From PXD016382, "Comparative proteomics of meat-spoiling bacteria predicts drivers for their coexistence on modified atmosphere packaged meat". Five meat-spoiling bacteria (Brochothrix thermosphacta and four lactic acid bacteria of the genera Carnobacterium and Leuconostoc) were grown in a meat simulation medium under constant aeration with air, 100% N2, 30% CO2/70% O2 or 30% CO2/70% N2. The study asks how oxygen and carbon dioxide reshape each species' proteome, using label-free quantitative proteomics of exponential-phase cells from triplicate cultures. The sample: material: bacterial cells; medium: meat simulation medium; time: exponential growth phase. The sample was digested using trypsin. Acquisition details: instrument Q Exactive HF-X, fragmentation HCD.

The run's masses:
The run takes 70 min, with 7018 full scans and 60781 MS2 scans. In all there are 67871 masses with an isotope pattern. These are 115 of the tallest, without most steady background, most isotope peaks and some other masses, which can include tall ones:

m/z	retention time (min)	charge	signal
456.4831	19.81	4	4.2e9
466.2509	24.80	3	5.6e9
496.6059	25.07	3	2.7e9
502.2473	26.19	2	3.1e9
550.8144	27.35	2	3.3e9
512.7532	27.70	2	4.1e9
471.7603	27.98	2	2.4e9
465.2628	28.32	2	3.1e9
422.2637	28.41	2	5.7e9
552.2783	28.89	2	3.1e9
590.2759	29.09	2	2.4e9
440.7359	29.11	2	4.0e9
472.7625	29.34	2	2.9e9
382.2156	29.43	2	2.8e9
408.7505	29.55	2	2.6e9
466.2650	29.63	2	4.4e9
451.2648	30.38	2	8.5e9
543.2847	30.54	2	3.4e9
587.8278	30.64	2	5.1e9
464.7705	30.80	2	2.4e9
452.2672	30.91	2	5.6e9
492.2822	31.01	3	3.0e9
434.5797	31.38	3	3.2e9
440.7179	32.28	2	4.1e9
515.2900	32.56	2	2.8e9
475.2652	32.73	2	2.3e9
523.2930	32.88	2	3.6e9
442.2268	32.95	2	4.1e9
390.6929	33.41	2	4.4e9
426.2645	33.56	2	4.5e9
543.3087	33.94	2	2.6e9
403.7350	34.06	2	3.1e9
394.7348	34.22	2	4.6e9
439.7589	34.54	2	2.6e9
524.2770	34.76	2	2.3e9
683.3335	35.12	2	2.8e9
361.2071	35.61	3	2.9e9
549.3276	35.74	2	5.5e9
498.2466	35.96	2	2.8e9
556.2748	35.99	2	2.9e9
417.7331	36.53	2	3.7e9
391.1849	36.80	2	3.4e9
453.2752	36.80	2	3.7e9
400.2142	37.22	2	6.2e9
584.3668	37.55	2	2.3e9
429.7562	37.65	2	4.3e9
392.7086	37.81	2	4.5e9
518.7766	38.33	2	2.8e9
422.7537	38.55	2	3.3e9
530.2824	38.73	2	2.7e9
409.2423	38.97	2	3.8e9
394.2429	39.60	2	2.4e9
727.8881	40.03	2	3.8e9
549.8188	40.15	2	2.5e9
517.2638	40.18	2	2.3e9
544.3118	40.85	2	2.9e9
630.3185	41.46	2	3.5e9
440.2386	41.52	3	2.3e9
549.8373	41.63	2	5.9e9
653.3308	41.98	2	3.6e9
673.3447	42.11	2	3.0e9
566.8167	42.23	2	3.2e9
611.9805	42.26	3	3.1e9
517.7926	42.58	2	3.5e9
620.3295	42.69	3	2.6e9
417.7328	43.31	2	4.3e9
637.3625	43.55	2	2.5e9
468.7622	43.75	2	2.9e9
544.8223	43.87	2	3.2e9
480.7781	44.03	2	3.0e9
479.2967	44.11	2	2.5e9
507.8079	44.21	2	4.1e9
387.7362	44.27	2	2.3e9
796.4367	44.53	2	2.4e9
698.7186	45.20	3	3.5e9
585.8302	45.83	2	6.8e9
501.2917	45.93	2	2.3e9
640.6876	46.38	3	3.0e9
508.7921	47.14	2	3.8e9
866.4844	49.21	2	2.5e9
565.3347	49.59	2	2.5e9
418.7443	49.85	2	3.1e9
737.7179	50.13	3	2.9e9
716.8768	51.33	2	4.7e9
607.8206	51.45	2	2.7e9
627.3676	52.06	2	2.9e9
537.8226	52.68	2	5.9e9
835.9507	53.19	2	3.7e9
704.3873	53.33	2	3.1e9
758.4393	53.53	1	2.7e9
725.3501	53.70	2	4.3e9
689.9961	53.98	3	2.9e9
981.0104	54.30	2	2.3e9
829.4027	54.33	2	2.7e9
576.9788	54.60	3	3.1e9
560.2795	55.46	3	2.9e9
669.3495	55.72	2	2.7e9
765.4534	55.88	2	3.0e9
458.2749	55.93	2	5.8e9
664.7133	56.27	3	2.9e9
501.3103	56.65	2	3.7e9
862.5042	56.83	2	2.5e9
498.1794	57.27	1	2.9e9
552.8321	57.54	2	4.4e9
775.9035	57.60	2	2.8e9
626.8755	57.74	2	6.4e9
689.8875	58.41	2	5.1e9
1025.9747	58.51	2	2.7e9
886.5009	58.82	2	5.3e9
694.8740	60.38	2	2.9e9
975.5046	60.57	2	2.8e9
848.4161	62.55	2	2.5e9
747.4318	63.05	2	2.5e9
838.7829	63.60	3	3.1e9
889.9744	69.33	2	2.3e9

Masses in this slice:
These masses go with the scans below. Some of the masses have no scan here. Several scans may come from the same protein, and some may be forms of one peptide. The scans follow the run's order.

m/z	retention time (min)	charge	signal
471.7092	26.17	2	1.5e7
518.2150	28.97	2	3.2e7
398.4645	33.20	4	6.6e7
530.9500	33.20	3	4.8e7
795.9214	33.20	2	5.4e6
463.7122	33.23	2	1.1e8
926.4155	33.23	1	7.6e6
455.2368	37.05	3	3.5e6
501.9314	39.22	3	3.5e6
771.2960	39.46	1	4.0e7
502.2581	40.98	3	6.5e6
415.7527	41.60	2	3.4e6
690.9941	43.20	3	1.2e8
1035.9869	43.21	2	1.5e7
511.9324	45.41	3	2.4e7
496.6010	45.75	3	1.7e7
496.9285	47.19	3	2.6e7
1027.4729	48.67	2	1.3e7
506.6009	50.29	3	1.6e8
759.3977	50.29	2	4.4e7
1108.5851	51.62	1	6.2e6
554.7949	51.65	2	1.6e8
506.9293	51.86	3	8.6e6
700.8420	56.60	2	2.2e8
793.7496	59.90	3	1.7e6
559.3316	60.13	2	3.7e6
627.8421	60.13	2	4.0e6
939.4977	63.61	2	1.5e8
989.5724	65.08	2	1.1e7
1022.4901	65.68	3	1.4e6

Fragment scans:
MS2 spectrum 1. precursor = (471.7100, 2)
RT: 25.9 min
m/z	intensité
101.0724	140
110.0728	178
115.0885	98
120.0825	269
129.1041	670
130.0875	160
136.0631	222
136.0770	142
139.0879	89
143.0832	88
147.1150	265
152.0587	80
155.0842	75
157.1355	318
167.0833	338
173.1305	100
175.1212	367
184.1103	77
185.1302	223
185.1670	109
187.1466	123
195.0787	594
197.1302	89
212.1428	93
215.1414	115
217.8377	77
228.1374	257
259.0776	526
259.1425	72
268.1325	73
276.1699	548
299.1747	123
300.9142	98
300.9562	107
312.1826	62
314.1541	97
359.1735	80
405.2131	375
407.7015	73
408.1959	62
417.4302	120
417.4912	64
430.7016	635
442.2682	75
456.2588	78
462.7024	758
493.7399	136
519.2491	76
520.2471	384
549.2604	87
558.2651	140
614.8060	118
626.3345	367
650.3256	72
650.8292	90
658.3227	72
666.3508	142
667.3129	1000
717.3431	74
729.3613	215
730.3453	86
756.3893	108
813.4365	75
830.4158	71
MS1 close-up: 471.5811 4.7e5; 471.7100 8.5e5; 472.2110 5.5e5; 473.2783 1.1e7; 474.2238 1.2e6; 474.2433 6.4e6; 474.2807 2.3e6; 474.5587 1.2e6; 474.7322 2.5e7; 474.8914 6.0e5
Ion assignments:
175.12 → y1
276.17 → y2
405.21 → y3
667.31 → y5
259.14 → y2-NH3
259.08 → b2-NH3
359.17 → b3-CH4SO
101.07 → a1
462.70 → parent-H2O(2+)
120.08 → immonium F
Candidates, best first:
- QM[+15.9949]FDETR (confidence 0.90)

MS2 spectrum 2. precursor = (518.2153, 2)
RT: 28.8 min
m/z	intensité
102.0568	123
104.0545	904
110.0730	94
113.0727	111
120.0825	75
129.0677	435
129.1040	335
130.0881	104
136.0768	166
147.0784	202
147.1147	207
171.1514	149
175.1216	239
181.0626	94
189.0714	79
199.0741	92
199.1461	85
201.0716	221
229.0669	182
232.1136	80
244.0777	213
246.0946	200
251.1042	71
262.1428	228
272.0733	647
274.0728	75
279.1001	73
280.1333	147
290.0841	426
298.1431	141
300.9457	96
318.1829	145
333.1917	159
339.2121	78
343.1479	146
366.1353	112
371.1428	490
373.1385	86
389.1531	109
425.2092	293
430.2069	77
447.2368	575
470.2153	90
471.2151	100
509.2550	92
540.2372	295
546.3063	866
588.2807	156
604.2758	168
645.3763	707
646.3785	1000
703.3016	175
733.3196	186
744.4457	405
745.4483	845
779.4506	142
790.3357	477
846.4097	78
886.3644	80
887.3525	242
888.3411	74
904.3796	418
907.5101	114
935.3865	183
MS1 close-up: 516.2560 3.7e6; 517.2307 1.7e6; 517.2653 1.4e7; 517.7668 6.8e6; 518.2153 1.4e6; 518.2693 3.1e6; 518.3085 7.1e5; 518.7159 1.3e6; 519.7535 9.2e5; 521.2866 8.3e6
Ion assignments:
147.11 → y1
262.14 → y2
425.21 → y3
540.24 → y4
703.30 → y5
790.34 → y6
904.38 → y7
246.09 → b2
129.10 → y1-H2O
130.09 → y1-NH3
343.15 → y5-H2O(2+)
886.36 → y7-H2O
887.35 → y7-NH3
229.07 → b2-NH3
366.14 → int SYD
104.05 → immonium M
136.08 → immonium Y
Candidates, best first:
- MNSYDYDK (confidence 0.99)

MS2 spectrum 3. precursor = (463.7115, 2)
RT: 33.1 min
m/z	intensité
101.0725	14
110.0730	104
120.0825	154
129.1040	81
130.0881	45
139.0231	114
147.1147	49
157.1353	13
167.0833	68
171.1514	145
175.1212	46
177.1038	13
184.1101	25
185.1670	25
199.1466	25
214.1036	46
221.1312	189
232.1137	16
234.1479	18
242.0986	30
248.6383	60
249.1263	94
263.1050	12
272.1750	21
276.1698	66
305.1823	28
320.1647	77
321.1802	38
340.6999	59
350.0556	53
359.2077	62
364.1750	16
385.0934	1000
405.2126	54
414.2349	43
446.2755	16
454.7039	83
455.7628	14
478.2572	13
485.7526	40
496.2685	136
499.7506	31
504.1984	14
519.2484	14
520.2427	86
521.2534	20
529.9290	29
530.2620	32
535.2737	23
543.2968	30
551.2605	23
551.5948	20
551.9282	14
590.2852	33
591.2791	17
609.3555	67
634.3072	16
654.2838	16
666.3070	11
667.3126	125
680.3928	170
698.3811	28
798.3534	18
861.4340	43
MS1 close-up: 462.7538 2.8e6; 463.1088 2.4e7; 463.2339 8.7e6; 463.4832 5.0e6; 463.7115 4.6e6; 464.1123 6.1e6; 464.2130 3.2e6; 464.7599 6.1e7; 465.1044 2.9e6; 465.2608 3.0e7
Against scan 1, this peptide measures about 16.00 Da lighter. The peaks in common include that scan's y1, y2, y3 and y5.
Ion assignments:
175.12 → y1
276.17 → y2
405.21 → y3
520.24 → y4
667.31 → y5
798.35 → y6
242.10 → b2-H2O
504.20 → b4-H2O
101.07 → a1
232.11 → a2
454.70 → parent-H2O(2+)
120.08 → immonium F
Candidates, best first:
- QMFDETR (confidence 0.99)

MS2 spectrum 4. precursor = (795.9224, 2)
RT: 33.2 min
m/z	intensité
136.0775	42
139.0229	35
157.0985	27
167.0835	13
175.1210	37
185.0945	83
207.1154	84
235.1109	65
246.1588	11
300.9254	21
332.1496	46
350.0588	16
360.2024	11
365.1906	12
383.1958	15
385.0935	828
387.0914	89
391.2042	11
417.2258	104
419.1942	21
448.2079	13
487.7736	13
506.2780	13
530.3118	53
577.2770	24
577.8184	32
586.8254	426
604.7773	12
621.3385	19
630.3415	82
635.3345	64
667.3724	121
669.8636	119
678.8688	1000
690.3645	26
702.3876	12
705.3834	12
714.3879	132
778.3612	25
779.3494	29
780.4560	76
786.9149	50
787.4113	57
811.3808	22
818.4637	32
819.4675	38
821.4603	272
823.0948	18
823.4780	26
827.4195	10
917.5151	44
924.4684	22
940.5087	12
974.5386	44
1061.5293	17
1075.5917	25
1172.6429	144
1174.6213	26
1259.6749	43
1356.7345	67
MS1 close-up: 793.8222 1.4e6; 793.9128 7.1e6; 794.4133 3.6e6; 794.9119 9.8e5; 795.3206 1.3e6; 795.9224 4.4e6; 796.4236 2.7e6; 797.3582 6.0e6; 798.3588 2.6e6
Ion assignments:
175.12 → y1
246.16 → y2
360.20 → y3
417.23 → y4
530.31 → y5
667.37 → y6
780.46 → y7
917.52 → y8
974.54 → y9
487.77 → y9(2+)
1075.59 → y10
1172.64 → y11
586.83 → y11(2+)
1259.67 → y12
630.34 → y12(2+)
1356.73 → y13
678.87 → y13(2+)
714.39 → y14(2+)
235.11 → b2
419.19 → b4
811.38 → b8
924.47 → b9
1061.53 → b10
1174.62 → b11
577.82 → y11-H2O(2+)
621.34 → y12-H2O(2+)
669.86 → y13-H2O(2+)
705.38 → y14-H2O(2+)
207.12 → a2
391.20 → a4
786.91 → parent-H2O(2+)
787.41 → parent-NH3(2+)
157.10 → int PS-CO
167.08 → int PS-H2O
185.09 → int PS
383.20 → int PSPT
506.28 → int PTGHL
577.28 → int PSPTGH
136.08 → immonium Y
Candidates, best first:
- YAPSPTGHLHIGNAR (confidence 0.99)

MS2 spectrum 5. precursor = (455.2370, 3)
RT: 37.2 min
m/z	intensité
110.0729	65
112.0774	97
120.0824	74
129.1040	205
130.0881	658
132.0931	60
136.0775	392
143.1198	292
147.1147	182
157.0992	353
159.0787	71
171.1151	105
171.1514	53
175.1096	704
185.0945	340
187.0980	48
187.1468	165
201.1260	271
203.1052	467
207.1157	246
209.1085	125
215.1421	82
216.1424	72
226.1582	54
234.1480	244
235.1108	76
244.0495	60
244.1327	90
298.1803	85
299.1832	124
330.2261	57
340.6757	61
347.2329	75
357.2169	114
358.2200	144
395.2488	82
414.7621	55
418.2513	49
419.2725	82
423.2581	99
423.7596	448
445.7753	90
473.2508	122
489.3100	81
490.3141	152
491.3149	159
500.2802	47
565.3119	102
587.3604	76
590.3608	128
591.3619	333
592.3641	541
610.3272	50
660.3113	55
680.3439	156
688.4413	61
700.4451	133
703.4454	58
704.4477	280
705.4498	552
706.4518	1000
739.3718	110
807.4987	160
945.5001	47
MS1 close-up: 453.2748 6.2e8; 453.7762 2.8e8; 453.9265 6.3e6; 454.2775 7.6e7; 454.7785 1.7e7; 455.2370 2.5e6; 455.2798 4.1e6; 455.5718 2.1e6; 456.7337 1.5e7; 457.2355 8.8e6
Ion assignments: nothing assigned
Candidates, best first: none found

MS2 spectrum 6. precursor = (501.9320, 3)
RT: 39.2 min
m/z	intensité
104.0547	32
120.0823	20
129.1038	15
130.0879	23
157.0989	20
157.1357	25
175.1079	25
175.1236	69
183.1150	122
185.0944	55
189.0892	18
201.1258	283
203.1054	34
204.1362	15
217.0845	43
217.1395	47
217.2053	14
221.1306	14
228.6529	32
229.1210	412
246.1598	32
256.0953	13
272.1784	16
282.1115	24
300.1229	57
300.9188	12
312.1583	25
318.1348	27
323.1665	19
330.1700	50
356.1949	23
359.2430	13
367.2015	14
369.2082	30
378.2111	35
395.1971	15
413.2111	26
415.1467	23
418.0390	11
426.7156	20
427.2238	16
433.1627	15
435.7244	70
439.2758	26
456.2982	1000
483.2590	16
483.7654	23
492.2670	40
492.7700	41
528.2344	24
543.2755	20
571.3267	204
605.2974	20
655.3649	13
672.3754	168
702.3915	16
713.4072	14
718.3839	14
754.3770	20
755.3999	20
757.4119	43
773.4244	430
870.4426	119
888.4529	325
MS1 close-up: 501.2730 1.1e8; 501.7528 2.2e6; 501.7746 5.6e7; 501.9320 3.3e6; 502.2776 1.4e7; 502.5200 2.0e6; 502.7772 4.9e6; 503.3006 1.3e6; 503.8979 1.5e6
Ion assignments:
204.14 → y2
605.30 → y6
718.38 → y7
129.10 → y1-H2O
130.09 → y1-NH3
104.05 → immonium M
120.08 → immonium F
Candidates, best first:
- FGHM[+15.9949]ALIINGETGK (confidence 0.60)

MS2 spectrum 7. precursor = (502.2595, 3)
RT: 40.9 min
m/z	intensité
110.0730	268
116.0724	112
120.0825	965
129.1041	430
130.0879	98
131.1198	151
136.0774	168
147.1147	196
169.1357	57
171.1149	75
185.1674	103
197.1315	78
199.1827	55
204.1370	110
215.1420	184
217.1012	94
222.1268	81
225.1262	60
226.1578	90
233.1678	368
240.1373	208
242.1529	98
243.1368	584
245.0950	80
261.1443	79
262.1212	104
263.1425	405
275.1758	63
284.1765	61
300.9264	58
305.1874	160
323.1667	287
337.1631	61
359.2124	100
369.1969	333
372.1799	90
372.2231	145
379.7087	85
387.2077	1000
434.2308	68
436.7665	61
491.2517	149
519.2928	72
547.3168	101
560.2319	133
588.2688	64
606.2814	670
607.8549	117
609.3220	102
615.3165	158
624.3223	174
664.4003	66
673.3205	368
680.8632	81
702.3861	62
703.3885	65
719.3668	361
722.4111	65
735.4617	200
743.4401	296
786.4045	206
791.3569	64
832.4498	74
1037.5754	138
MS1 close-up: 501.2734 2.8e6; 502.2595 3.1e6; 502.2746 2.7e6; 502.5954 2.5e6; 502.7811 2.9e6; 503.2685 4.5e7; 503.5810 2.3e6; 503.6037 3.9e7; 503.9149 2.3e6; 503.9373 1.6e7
Ion assignments:
147.11 → y1
204.14 → y2
305.19 → y3
434.23 → y4
491.25 → y5
606.28 → y6
719.37 → y7
832.45 → y8
560.23 → b5
673.32 → b6
337.16 → b6(2+)
786.40 → b7
129.10 → y1-H2O
130.09 → y1-NH3
588.27 → y6-H2O
609.32 → b6-CH4SO
722.41 → b7-CH4SO
110.07 → immonium H
120.08 → immonium F
Candidates, best first:
- FGHM[+15.9949]ALIIN[+0.9840]GETGK (confidence 0.98)

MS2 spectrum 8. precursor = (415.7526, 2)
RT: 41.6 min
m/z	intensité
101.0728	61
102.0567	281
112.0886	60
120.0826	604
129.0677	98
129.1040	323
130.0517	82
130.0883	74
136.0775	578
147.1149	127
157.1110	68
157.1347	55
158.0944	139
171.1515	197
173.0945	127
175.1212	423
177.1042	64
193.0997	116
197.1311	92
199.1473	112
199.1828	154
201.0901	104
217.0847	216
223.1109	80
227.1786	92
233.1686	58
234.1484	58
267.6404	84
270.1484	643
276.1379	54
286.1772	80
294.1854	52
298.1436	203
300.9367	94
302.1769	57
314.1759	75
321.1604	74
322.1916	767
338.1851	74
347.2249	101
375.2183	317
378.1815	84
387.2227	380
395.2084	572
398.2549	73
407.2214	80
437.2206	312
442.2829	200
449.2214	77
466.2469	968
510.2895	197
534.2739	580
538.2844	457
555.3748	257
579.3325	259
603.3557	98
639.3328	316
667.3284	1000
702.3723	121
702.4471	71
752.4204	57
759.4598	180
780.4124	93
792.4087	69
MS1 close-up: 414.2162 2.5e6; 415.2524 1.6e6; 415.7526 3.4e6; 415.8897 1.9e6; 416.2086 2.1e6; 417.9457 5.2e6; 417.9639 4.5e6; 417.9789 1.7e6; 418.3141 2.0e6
Ion assignments: nothing assigned
Candidates, best first: no peptide assigned

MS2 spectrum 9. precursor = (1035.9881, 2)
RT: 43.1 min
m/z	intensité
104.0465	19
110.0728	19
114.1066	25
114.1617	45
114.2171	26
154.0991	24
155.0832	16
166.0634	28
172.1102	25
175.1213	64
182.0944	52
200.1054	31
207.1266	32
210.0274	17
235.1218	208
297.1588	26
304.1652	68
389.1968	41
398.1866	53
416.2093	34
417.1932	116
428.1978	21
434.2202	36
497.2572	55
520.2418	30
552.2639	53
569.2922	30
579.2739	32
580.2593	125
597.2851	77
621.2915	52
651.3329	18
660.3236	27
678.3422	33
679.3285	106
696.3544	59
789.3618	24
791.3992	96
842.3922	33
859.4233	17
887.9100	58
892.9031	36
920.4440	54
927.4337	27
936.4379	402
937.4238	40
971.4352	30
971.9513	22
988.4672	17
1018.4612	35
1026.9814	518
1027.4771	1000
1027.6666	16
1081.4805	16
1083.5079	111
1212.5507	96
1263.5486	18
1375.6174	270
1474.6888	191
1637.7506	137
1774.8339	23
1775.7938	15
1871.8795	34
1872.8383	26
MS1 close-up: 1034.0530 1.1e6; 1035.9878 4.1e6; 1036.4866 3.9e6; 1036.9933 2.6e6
Ion assignments:
175.12 → y1
304.17 → y2
520.24 → y4
621.29 → y5
791.40 → y7
920.44 → y8
1083.51 → y9
1212.55 → y10
1375.62 → y11
1474.69 → y12
1637.75 → y13
887.91 → y14(2+)
1871.88 → y15
936.44 → y15(2+)
971.95 → y16(2+)
200.11 → b2
297.16 → b3
434.22 → b4
597.29 → b5
696.35 → b6
859.42 → b7
988.47 → b8
927.43 → y15-H2O(2+)
182.09 → b2-H2O
416.21 → b4-H2O
417.19 → b4-NH3
579.27 → b5-H2O
580.26 → b5-NH3
678.34 → b6-H2O
679.33 → b6-NH3
842.39 → b7-NH3
971.44 → b8-NH3
1263.55 → b10-NH3
172.11 → a2
569.29 → a5
1026.98 → parent-H2O(2+)
1027.48 → parent-NH3(2+)
207.13 → int PH-CO
235.12 → int PH
398.19 → int PHY
497.26 → int PHYV
660.32 → int PHYVY
789.36 → int PHYVYE
110.07 → immonium H
Candidates, best first:
- QAPHYVYEYEGLTSEER (confidence 0.99)

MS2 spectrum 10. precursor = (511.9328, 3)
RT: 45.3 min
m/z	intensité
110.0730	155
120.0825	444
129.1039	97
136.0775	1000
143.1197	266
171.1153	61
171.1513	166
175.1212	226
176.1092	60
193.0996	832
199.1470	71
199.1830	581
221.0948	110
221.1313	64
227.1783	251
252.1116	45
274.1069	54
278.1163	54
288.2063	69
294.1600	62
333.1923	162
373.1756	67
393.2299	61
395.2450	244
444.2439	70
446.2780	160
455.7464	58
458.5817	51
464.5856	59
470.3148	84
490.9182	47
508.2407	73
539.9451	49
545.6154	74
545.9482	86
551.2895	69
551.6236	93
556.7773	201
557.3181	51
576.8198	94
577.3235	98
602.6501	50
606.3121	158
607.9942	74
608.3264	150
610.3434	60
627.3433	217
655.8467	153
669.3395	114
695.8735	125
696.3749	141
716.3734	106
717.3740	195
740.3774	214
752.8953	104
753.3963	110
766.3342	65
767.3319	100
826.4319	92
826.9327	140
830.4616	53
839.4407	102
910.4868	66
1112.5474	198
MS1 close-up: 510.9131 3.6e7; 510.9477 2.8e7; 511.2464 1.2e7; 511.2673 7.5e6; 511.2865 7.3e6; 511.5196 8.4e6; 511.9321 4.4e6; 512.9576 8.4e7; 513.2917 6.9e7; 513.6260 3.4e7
Ion assignments:
175.12 → y1
508.24 → y3
557.32 → b4
Candidates, best first:
- KLEWINNQWM[+15.9949]R (confidence 0.50)

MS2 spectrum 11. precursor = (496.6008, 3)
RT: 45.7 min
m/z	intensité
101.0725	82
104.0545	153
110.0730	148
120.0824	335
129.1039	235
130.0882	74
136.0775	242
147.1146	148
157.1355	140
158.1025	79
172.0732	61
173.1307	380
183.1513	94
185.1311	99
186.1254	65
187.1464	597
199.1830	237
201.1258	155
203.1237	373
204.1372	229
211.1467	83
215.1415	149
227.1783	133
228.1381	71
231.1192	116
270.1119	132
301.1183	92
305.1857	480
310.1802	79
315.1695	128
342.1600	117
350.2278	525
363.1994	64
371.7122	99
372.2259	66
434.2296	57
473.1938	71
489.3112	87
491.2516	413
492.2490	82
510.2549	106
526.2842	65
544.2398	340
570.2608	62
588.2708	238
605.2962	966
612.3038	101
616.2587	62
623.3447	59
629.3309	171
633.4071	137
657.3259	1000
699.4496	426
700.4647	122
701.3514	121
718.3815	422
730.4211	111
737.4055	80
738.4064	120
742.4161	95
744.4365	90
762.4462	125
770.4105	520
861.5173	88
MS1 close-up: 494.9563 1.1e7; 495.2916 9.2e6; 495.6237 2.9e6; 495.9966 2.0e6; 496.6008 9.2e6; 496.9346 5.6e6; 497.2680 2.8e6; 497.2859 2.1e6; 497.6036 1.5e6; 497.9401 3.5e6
Compared with scan 7, the neutral mass is about 16.98 Da lighter. Shared peaks include scan 7's y1, y2, y3, y4 and y5.
Ion assignments:
147.11 → y1
204.14 → y2
305.19 → y3
434.23 → y4
491.25 → y5
605.30 → y6
718.38 → y7
342.16 → b3
544.24 → b5
657.33 → b6
770.41 → b7
129.10 → y1-H2O
130.09 → y1-NH3
186.13 → y2-H2O
588.27 → y6-NH3
701.35 → y7-NH3
629.33 → a6
742.42 → a7
157.14 → int AL-CO
172.07 → int NG
185.13 → int AL
199.18 → int LI-CO
227.18 → int LI
228.14 → int IN
301.12 → int NGE
104.05 → immonium M
110.07 → immonium H
120.08 → immonium F
Candidates, best first:
- FGHMALIINGETGK (confidence 0.99)

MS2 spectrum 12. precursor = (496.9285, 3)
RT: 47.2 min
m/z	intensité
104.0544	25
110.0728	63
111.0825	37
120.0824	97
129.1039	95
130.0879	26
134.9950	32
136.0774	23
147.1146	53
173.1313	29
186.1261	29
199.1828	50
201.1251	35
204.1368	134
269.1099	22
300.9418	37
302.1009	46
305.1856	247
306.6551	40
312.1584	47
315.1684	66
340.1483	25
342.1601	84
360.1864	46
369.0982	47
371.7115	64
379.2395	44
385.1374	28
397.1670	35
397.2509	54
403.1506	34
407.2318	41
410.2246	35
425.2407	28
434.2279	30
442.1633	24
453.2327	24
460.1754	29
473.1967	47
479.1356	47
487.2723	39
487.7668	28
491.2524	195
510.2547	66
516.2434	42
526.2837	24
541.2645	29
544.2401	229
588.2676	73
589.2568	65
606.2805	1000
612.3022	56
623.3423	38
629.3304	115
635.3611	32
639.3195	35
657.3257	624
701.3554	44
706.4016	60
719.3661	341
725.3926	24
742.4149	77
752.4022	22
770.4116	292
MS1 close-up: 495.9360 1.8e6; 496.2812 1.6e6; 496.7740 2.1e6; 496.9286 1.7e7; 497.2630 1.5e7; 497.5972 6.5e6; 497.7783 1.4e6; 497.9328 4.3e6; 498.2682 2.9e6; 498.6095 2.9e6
Relative to scan 11, this peptide measures about 0.98 Da heavier. Shared peaks include that scan's b5, b6, b7, y1, y2, y3, y4 and y5. Shifted by that mass: scan 11's y6 to 606.28, y7 to 719.37.
Ion assignments:
147.11 → y1
204.14 → y2
305.19 → y3
434.23 → y4
491.25 → y5
606.28 → y6
719.37 → y7
360.19 → y7(2+)
342.16 → b3
544.24 → b5
657.33 → b6
770.41 → b7
129.10 → y1-H2O
130.09 → y1-NH3
186.13 → y2-H2O
588.27 → y6-H2O
589.26 → y6-NH3
701.36 → y7-H2O
639.32 → b6-H2O
752.40 → b7-H2O
516.24 → a5
629.33 → a6
742.41 → a7
269.11 → int HM
302.10 → int N[+0.9840]GE
340.15 → int HMA
397.17 → int GHMA
403.15 → int N[+0.9840]GET
453.23 → int HMAL
104.05 → immonium M
110.07 → immonium H
120.08 → immonium F
Candidates, best first:
- FGHMALIIN[+0.9840]GETGK (confidence 0.99)

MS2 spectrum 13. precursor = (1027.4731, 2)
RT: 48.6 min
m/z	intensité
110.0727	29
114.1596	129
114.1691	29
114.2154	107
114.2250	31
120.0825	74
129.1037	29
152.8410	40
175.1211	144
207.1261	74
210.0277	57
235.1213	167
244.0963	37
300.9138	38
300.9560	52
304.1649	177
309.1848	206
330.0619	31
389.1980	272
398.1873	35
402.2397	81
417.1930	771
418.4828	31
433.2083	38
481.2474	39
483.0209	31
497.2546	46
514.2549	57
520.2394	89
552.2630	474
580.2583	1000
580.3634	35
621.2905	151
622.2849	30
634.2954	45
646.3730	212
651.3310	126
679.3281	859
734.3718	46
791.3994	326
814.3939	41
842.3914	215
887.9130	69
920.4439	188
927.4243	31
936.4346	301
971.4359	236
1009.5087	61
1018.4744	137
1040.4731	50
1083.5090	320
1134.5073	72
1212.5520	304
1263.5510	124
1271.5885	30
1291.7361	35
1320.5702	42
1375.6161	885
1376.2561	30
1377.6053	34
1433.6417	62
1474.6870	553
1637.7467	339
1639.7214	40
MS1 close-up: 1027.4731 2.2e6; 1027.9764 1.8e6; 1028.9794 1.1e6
Relative to scan 9, the neutral mass is about 17.03 Da lighter. Shared peaks include scan 9's y8, y9, y10, y11, y12, y13, y14(2+) and y15(2+). Moved by the same mass: scan 9's b4 to 417.19, b5 to 580.26, b6 to 679.33, b7 to 842.39, b8 to 971.44.
Ion assignments:
175.12 → y1
304.16 → y2
433.21 → y3
520.24 → y4
621.29 → y5
734.37 → y6
791.40 → y7
920.44 → y8
1083.51 → y9
1212.55 → y10
1375.62 → y11
1474.69 → y12
1637.75 → y13
887.91 → y14(2+)
936.43 → y15(2+)
417.19 → b4
580.26 → b5
679.33 → b6
842.39 → b7
971.44 → b8
1134.51 → b9
1263.55 → b10
1320.57 → b11
1433.64 → b12
927.42 → y15-H2O(2+)
389.20 → a4
552.26 → a5
651.33 → a6
814.39 → a7
1018.47 → parent-H2O(2+)
207.13 → int PH-CO
235.12 → int PH
398.19 → int PHY
497.25 → int PHYV
110.07 → immonium H
Candidates, best first:
- [-17.0265]-QAPHYVYEYEGLTSEER (confidence 0.99)

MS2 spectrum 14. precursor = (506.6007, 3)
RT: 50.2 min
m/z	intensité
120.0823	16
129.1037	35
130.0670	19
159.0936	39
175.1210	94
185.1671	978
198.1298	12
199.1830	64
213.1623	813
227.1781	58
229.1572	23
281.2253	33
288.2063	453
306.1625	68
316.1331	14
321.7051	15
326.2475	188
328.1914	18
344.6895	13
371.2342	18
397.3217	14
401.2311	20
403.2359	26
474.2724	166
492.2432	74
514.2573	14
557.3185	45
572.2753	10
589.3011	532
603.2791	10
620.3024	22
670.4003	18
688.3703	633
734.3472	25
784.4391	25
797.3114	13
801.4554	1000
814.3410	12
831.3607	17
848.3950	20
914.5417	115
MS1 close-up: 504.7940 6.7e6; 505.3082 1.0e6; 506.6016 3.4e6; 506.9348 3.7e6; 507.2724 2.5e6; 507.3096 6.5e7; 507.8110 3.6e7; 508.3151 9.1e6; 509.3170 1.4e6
Ion assignments:
175.12 → y1
306.16 → y2
492.24 → y3
620.30 → y4
734.35 → y5
848.40 → y6
371.23 → b3
557.32 → b4
670.40 → b5
784.44 → b6
603.28 → y4-NH3
831.36 → y6-NH3
159.09 → immonium W
Candidates, best first:
- KLEWINNQWMR (confidence 0.90)

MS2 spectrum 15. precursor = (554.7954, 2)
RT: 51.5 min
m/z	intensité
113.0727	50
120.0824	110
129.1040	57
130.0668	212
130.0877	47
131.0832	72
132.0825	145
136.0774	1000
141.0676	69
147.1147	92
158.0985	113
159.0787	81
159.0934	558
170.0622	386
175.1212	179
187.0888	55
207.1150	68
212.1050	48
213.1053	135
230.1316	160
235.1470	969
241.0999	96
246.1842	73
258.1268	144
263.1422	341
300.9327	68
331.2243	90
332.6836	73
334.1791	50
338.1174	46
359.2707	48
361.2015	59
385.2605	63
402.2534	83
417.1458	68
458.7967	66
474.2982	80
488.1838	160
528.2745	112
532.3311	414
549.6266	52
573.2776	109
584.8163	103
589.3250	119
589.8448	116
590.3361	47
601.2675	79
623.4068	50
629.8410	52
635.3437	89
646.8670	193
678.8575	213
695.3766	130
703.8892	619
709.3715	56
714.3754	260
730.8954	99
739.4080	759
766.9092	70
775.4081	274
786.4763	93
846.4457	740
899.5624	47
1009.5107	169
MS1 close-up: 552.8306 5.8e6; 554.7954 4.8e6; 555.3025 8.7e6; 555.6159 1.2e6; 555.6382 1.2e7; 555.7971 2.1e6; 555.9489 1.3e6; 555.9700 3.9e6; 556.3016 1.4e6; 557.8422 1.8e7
Ion assignments:
147.11 → y1
246.18 → y2
359.27 → y3
474.30 → y4
589.33 → y5
775.41 → y6
846.45 → y7
1009.51 → y8
263.14 → b2
334.18 → b3
129.10 → y1-H2O
130.09 → y1-NH3
235.15 → a2
230.13 → int AW-CO
258.13 → int AW
417.15 → int WDD
488.18 → int AWDD
136.08 → immonium Y
159.09 → immonium W
Candidates, best first:
- VYAWDDIVK (confidence 0.99)

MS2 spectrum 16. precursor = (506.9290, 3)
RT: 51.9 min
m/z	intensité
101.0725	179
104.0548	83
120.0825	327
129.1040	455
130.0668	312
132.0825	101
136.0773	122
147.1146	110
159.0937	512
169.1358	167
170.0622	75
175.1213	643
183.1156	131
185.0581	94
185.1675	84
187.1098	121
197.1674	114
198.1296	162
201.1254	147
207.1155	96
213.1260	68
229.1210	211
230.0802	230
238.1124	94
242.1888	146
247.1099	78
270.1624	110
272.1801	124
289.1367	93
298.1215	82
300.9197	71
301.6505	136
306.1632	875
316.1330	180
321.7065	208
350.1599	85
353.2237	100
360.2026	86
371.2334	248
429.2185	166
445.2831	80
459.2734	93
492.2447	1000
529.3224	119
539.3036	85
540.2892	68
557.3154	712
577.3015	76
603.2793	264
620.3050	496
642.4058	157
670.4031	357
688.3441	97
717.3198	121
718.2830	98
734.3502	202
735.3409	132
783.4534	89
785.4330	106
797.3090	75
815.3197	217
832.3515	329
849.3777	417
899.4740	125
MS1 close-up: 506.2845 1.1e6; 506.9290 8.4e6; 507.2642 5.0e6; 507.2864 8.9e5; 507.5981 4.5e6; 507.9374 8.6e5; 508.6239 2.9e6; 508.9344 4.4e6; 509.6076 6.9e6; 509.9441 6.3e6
Against scan 14, this peptide measures about 0.98 Da heavier. Shared peaks include scan 14's b3, b4, b5, y1, y2, y3, y4 and y5. Moved by the same mass: that scan's b6 to 785.43, y6 to 849.38.
Ion assignments:
175.12 → y1
306.16 → y2
492.24 → y3
620.31 → y4
734.35 → y5
849.38 → y6
242.19 → b2
371.23 → b3
557.32 → b4
670.40 → b5
785.43 → b6
899.47 → b7
289.14 → y2-NH3
238.11 → y3-NH3(2+)
603.28 → y4-NH3
717.32 → y5-NH3
832.35 → y6-NH3
353.22 → b3-H2O
539.30 → b4-H2O
540.29 → b4-NH3
529.32 → a4
642.41 → a5
201.13 → int IN[+0.9840]-CO
229.12 → int IN[+0.9840]
230.08 → int N[+0.9840]N
298.12 → int EW-H2O
316.13 → int EW
429.22 → int LEW
101.07 → immonium Q
104.05 → immonium M
159.09 → immonium W
Candidates, best first:
- KLEWIN[+0.9840]NQWMR (confidence 0.95)

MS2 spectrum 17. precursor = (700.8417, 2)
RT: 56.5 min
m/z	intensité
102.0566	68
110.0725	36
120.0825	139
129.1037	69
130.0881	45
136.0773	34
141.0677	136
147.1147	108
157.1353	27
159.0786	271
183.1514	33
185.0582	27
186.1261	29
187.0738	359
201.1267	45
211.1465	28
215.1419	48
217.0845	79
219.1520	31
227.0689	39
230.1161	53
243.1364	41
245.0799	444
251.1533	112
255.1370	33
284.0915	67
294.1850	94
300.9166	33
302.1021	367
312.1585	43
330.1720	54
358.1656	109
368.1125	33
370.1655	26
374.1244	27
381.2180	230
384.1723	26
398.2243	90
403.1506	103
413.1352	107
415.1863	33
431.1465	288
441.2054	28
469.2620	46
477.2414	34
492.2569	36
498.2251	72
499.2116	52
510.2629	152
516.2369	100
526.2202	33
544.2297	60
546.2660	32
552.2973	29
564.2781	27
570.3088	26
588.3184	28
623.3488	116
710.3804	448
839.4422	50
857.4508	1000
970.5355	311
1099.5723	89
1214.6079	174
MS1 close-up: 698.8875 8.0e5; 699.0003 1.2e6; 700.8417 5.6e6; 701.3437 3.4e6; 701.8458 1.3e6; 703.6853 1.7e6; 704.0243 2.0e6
Ion assignments:
147.11 → y1
294.19 → y2
381.22 → y3
510.26 → y4
623.35 → y5
710.38 → y6
857.45 → y7
970.54 → y8
1099.57 → y9
1214.61 → y10
187.07 → b2
302.10 → b3
431.15 → b4
544.23 → b5
129.10 → y1-H2O
130.09 → y1-NH3
492.26 → y4-H2O
839.44 → y7-H2O
284.09 → b3-H2O
413.14 → b4-H2O
526.22 → b5-H2O
159.08 → a2
403.15 → a4
516.24 → a5
201.13 → int SL
215.14 → int EI-CO
217.08 → int ES
227.07 → int ED-H2O
243.14 → int EI
245.08 → int ED
312.16 → int SLE-H2O
330.17 → int SLE
358.17 → int DEI
374.12 → int EDE
477.24 → int EIFS
102.06 → immonium E
120.08 → immonium F
Candidates, best first:
- GEDEIFSLESFK (confidence 0.99)

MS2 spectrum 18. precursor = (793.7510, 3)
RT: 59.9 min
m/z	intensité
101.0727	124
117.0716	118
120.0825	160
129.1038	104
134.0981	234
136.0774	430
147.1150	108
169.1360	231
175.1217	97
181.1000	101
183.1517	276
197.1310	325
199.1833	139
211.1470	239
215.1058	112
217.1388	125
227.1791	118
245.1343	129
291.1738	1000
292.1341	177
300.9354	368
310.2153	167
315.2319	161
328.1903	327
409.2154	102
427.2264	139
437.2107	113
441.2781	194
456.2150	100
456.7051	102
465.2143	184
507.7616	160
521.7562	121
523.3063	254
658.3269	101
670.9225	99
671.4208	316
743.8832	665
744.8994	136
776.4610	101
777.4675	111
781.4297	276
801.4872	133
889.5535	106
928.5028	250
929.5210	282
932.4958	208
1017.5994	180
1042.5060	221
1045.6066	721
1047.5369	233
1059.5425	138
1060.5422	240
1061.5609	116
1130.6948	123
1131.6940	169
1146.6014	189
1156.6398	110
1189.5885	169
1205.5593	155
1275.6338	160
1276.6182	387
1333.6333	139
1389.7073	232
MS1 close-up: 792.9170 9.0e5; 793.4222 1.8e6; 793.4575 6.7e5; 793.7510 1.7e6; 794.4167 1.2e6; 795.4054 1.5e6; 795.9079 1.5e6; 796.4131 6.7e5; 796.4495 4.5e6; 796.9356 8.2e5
Ion assignments:
147.12 → y1
801.49 → y7
1045.61 → y9
523.31 → y9(2+)
465.21 → b8(2+)
1042.51 → b9
521.76 → b9(2+)
1333.63 → b11
129.10 → y1-H2O
1156.64 → y10-NH3
456.71 → b8-NH3(2+)
101.07 → a1
120.08 → immonium F
136.08 → immonium Y
Candidates, best first:
- QSERNEQGLYQPFIDELLAK selected as M+1 (confidence 0.90)

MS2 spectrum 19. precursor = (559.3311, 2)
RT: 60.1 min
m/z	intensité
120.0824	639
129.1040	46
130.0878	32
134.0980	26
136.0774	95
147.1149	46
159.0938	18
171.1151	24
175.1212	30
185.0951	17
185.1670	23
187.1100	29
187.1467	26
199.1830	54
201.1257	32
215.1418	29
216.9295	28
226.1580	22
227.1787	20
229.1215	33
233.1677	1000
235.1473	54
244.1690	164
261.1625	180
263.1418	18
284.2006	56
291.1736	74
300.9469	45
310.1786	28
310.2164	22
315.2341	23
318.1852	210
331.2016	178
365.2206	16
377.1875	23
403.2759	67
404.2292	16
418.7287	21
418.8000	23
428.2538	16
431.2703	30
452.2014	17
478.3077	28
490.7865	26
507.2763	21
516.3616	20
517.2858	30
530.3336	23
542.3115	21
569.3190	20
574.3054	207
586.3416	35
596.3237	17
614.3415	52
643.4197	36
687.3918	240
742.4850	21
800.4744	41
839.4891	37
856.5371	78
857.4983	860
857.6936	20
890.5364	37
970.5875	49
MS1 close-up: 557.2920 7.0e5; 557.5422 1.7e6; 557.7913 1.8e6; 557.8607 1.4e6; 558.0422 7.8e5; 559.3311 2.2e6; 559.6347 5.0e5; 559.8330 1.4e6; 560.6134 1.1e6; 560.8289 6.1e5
Ion assignments:
147.11 → y1
244.17 → y2
331.20 → y3
517.29 → y4
574.31 → y5
687.39 → y6
800.47 → y7
857.50 → y8
970.59 → y9
261.16 → b2
318.19 → b3
431.27 → b4
129.10 → y1-H2O
130.09 → y1-NH3
226.16 → y2-H2O
839.49 → y8-H2O
233.17 → a2
403.28 → a4
171.12 → int IG
185.10 → int SP
199.18 → int LL-CO
227.18 → int LL
284.20 → int IGL
120.08 → immonium F
159.09 → immonium W
Candidates, best first:
- FIGLLGWSPK (confidence 0.99)

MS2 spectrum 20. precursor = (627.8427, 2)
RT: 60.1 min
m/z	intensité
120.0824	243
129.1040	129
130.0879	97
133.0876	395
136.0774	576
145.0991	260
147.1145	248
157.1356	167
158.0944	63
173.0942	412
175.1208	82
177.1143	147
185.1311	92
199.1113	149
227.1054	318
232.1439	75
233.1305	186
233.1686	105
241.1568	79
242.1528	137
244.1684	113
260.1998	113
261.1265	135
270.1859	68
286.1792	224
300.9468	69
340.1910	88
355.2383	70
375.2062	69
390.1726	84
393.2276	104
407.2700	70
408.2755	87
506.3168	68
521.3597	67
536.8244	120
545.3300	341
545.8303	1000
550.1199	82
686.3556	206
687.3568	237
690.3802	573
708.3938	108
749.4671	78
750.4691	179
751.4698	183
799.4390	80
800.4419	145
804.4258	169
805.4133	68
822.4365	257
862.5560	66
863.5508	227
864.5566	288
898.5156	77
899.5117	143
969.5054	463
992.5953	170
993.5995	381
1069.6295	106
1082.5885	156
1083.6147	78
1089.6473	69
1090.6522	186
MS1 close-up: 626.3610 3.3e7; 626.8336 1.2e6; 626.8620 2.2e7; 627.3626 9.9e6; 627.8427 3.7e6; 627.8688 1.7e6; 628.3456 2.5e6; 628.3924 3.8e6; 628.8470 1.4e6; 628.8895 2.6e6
Ion assignments:
175.12 → y1
393.23 → y3
506.32 → y4
708.39 → y5
822.44 → y6
969.51 → y7
1082.59 → y8
173.09 → b2
286.18 → b3
158.09 → y1-NH3
805.41 → y6-NH3
145.10 → a2
375.21 → int IFN
120.08 → immonium F
Candidates, best first:
- TAIFNW[+15.9949]LFAR (confidence 0.90)

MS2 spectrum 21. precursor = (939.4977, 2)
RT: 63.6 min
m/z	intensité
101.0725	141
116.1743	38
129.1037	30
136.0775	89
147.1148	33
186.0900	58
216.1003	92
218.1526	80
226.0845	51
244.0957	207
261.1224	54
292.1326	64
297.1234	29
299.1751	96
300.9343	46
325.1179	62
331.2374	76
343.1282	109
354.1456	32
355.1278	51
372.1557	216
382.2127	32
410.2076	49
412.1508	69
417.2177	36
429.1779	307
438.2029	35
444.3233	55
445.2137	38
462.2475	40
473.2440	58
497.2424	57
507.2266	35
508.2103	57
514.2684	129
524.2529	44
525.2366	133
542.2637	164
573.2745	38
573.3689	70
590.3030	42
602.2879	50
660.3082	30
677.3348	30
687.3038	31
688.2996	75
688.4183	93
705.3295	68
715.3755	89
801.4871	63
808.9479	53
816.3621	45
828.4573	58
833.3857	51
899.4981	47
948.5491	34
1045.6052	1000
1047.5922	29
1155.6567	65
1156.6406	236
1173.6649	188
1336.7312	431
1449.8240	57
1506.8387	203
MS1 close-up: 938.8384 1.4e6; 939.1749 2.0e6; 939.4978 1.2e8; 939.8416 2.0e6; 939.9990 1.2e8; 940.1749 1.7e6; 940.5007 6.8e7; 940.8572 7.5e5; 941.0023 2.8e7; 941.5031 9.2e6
Ion assignments:
147.11 → y1
218.15 → y2
331.24 → y3
444.32 → y4
573.37 → y5
801.49 → y7
948.55 → y8
1045.61 → y9
1173.66 → y10
1336.73 → y11
1449.82 → y12
1506.84 → y13
244.10 → b2
372.16 → b3
429.18 → b4
542.26 → b5
705.33 → b6
833.39 → b7
129.10 → y1-H2O
1155.66 → y10-H2O
1156.64 → y10-NH3
808.95 → y14-H2O(2+)
226.08 → b2-H2O
354.15 → b3-H2O
355.13 → b3-NH3
412.15 → b4-NH3
524.25 → b5-H2O
525.24 → b5-NH3
688.30 → b6-NH3
816.36 → b7-NH3
216.10 → a2
514.27 → a5
677.33 → a6
186.09 → int QG
292.13 → int YQ
299.18 → int QGL
473.24 → int PFID
602.29 → int PFIDE
715.38 → int PFIDEL
101.07 → immonium Q
136.08 → immonium Y
Candidates, best first:
- NEQGLYQPFIDELLAK (confidence 0.99)

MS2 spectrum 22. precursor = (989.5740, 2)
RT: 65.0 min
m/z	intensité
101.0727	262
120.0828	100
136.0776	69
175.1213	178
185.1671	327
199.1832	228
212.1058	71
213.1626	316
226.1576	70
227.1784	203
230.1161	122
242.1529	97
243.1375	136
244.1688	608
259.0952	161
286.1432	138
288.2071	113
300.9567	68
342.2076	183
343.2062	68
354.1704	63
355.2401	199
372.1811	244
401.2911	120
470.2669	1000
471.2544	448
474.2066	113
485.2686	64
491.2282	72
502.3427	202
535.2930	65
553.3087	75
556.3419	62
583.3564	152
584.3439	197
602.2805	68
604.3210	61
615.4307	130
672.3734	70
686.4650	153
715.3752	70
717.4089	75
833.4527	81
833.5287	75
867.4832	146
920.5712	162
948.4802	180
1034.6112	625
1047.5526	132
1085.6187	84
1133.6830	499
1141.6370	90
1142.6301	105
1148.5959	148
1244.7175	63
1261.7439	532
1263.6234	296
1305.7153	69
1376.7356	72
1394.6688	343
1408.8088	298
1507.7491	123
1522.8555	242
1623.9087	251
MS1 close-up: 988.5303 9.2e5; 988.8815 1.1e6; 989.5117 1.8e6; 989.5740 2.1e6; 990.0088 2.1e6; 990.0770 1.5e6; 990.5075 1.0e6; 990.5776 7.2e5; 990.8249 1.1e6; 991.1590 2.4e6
Ion assignments:
175.12 → y1
288.21 → y2
401.29 → y3
502.34 → y4
615.43 → y5
686.47 → y6
833.53 → y7
920.57 → y8
1034.61 → y9
1133.68 → y10
1261.74 → y11
1408.81 → y12
1522.86 → y13
1623.91 → y14
227.18 → b2
355.24 → b3
717.41 → b6
1244.72 → y11-NH3
867.48 → y15-H2O(2+)
553.31 → b5-NH3
199.18 → a2
491.23 → int QTNF
101.07 → immonium Q
120.08 → immonium F
Candidates, best first:
- ILQTNFQVNSFALTLLR (confidence 0.99)

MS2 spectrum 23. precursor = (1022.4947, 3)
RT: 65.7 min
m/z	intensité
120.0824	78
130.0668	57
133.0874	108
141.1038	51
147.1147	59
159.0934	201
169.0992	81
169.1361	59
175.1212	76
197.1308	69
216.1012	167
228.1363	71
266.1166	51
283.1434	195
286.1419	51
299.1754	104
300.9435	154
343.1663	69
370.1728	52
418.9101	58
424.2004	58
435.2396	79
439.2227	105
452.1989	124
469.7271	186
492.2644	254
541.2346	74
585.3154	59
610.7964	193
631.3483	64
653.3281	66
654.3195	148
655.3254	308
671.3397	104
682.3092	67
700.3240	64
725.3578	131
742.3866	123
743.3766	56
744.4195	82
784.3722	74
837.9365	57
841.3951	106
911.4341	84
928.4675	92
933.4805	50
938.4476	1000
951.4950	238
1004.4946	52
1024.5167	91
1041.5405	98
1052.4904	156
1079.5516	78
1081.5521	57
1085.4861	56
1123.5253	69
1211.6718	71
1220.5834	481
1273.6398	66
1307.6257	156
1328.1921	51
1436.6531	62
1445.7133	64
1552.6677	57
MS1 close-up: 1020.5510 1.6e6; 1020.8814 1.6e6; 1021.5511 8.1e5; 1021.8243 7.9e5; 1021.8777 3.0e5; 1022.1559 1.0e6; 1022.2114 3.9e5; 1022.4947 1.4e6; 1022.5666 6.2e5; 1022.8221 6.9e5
Ion assignments:
175.12 → y1
435.24 → y3
492.26 → y4
655.33 → y5
784.37 → y6
841.40 → y7
938.45 → y8
469.73 → y8(2+)
1052.49 → y9
1123.53 → y10
1220.58 → y11
610.80 → y11(2+)
1307.63 → y12
1436.65 → y13
216.10 → b2
671.34 → b6
742.39 → b7
928.47 → b8
1041.54 → b9
1211.67 → b11
541.23 → b5-NH3
653.33 → b6-H2O
654.32 → b6-NH3
725.36 → b7-NH3
911.43 → b8-NH3
1024.52 → b9-NH3
1081.55 → b10-NH3
141.10 → int PA-CO
169.10 → int PA
228.14 → int NL
283.14 → int PAN
286.14 → int GLD
299.18 → int NLA
343.17 → int LDN
159.09 → immonium W
Candidates, best first:
- SQLDNLAWLGLDWDESPANPGEYGPYR selected as M+2 (confidence 0.99)

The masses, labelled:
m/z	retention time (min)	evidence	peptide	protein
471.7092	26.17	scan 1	QM[+15.9949]FDETR	gltX
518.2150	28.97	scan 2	MNSYDYDK	YslB family protein (A0A9Q3XTM6)
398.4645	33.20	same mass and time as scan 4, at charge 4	YAPSPTGHLHIGNAR	gltX
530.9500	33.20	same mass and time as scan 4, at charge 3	YAPSPTGHLHIGNAR	gltX
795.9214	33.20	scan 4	YAPSPTGHLHIGNAR	gltX
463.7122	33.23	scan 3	QMFDETR	gltX
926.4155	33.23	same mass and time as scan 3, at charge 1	QMFDETR	gltX
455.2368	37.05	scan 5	unlabelled	-
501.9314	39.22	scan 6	FGHM[+15.9949]ALIINGETGK (uncertain)	gltX, if the peptide is right
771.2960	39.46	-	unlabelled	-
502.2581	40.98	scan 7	FGHM[+15.9949]ALIIN[+0.9840]GETGK	gltX
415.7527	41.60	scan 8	unlabelled	-
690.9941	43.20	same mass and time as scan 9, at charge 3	QAPHYVYEYEGLTSEER	gltX
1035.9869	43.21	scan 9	QAPHYVYEYEGLTSEER	gltX
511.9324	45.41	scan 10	KLEWINNQWM[+15.9949]R (uncertain)	gltX, if the peptide is right
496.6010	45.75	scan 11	FGHMALIINGETGK	gltX
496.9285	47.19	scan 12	FGHMALIIN[+0.9840]GETGK	gltX
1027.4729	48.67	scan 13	[-17.0265]-QAPHYVYEYEGLTSEER	gltX
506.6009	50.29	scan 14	KLEWINNQWMR	gltX
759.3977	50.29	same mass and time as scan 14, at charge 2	KLEWINNQWMR	gltX
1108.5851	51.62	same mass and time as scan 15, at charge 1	VYAWDDIVK	gltX (or a close relative)
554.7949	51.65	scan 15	VYAWDDIVK	gltX (or a close relative)
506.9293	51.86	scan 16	KLEWIN[+0.9840]NQWMR	gltX
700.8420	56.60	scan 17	GEDEIFSLESFK	gltX
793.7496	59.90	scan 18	QSERNEQGLYQPFIDELLAK selected as M+1	a variant or close relative of gltX
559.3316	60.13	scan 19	FIGLLGWSPK	gltX
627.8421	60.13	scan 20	TAIFNW[+15.9949]LFAR	gltX
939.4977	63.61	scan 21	NEQGLYQPFIDELLAK	a variant or close relative of gltX
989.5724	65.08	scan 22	ILQTNFQVNSFALTLLR	YslB family protein (A0A9Q3XTM6)
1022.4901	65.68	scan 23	SQLDNLAWLGLDWDESPANPGEYGPYR selected as M+2	gltX

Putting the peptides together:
- Scans 1, 3, 4, 7, 9, 11, 12, 13, 14, 15, 16, 17, 18, 19, 20, 21 and 23: 12 peptides of Glutamate--tRNA ligase (gltX, A0AB35G0R2) or of its close relatives. Scans 6 and 10 may belong here too.
- Scans 2 and 22: 2 peptides of YslB family protein (KIJ12_08885, A0A9Q3XTM6). These scans cover residues 1-25 of its 239 residues.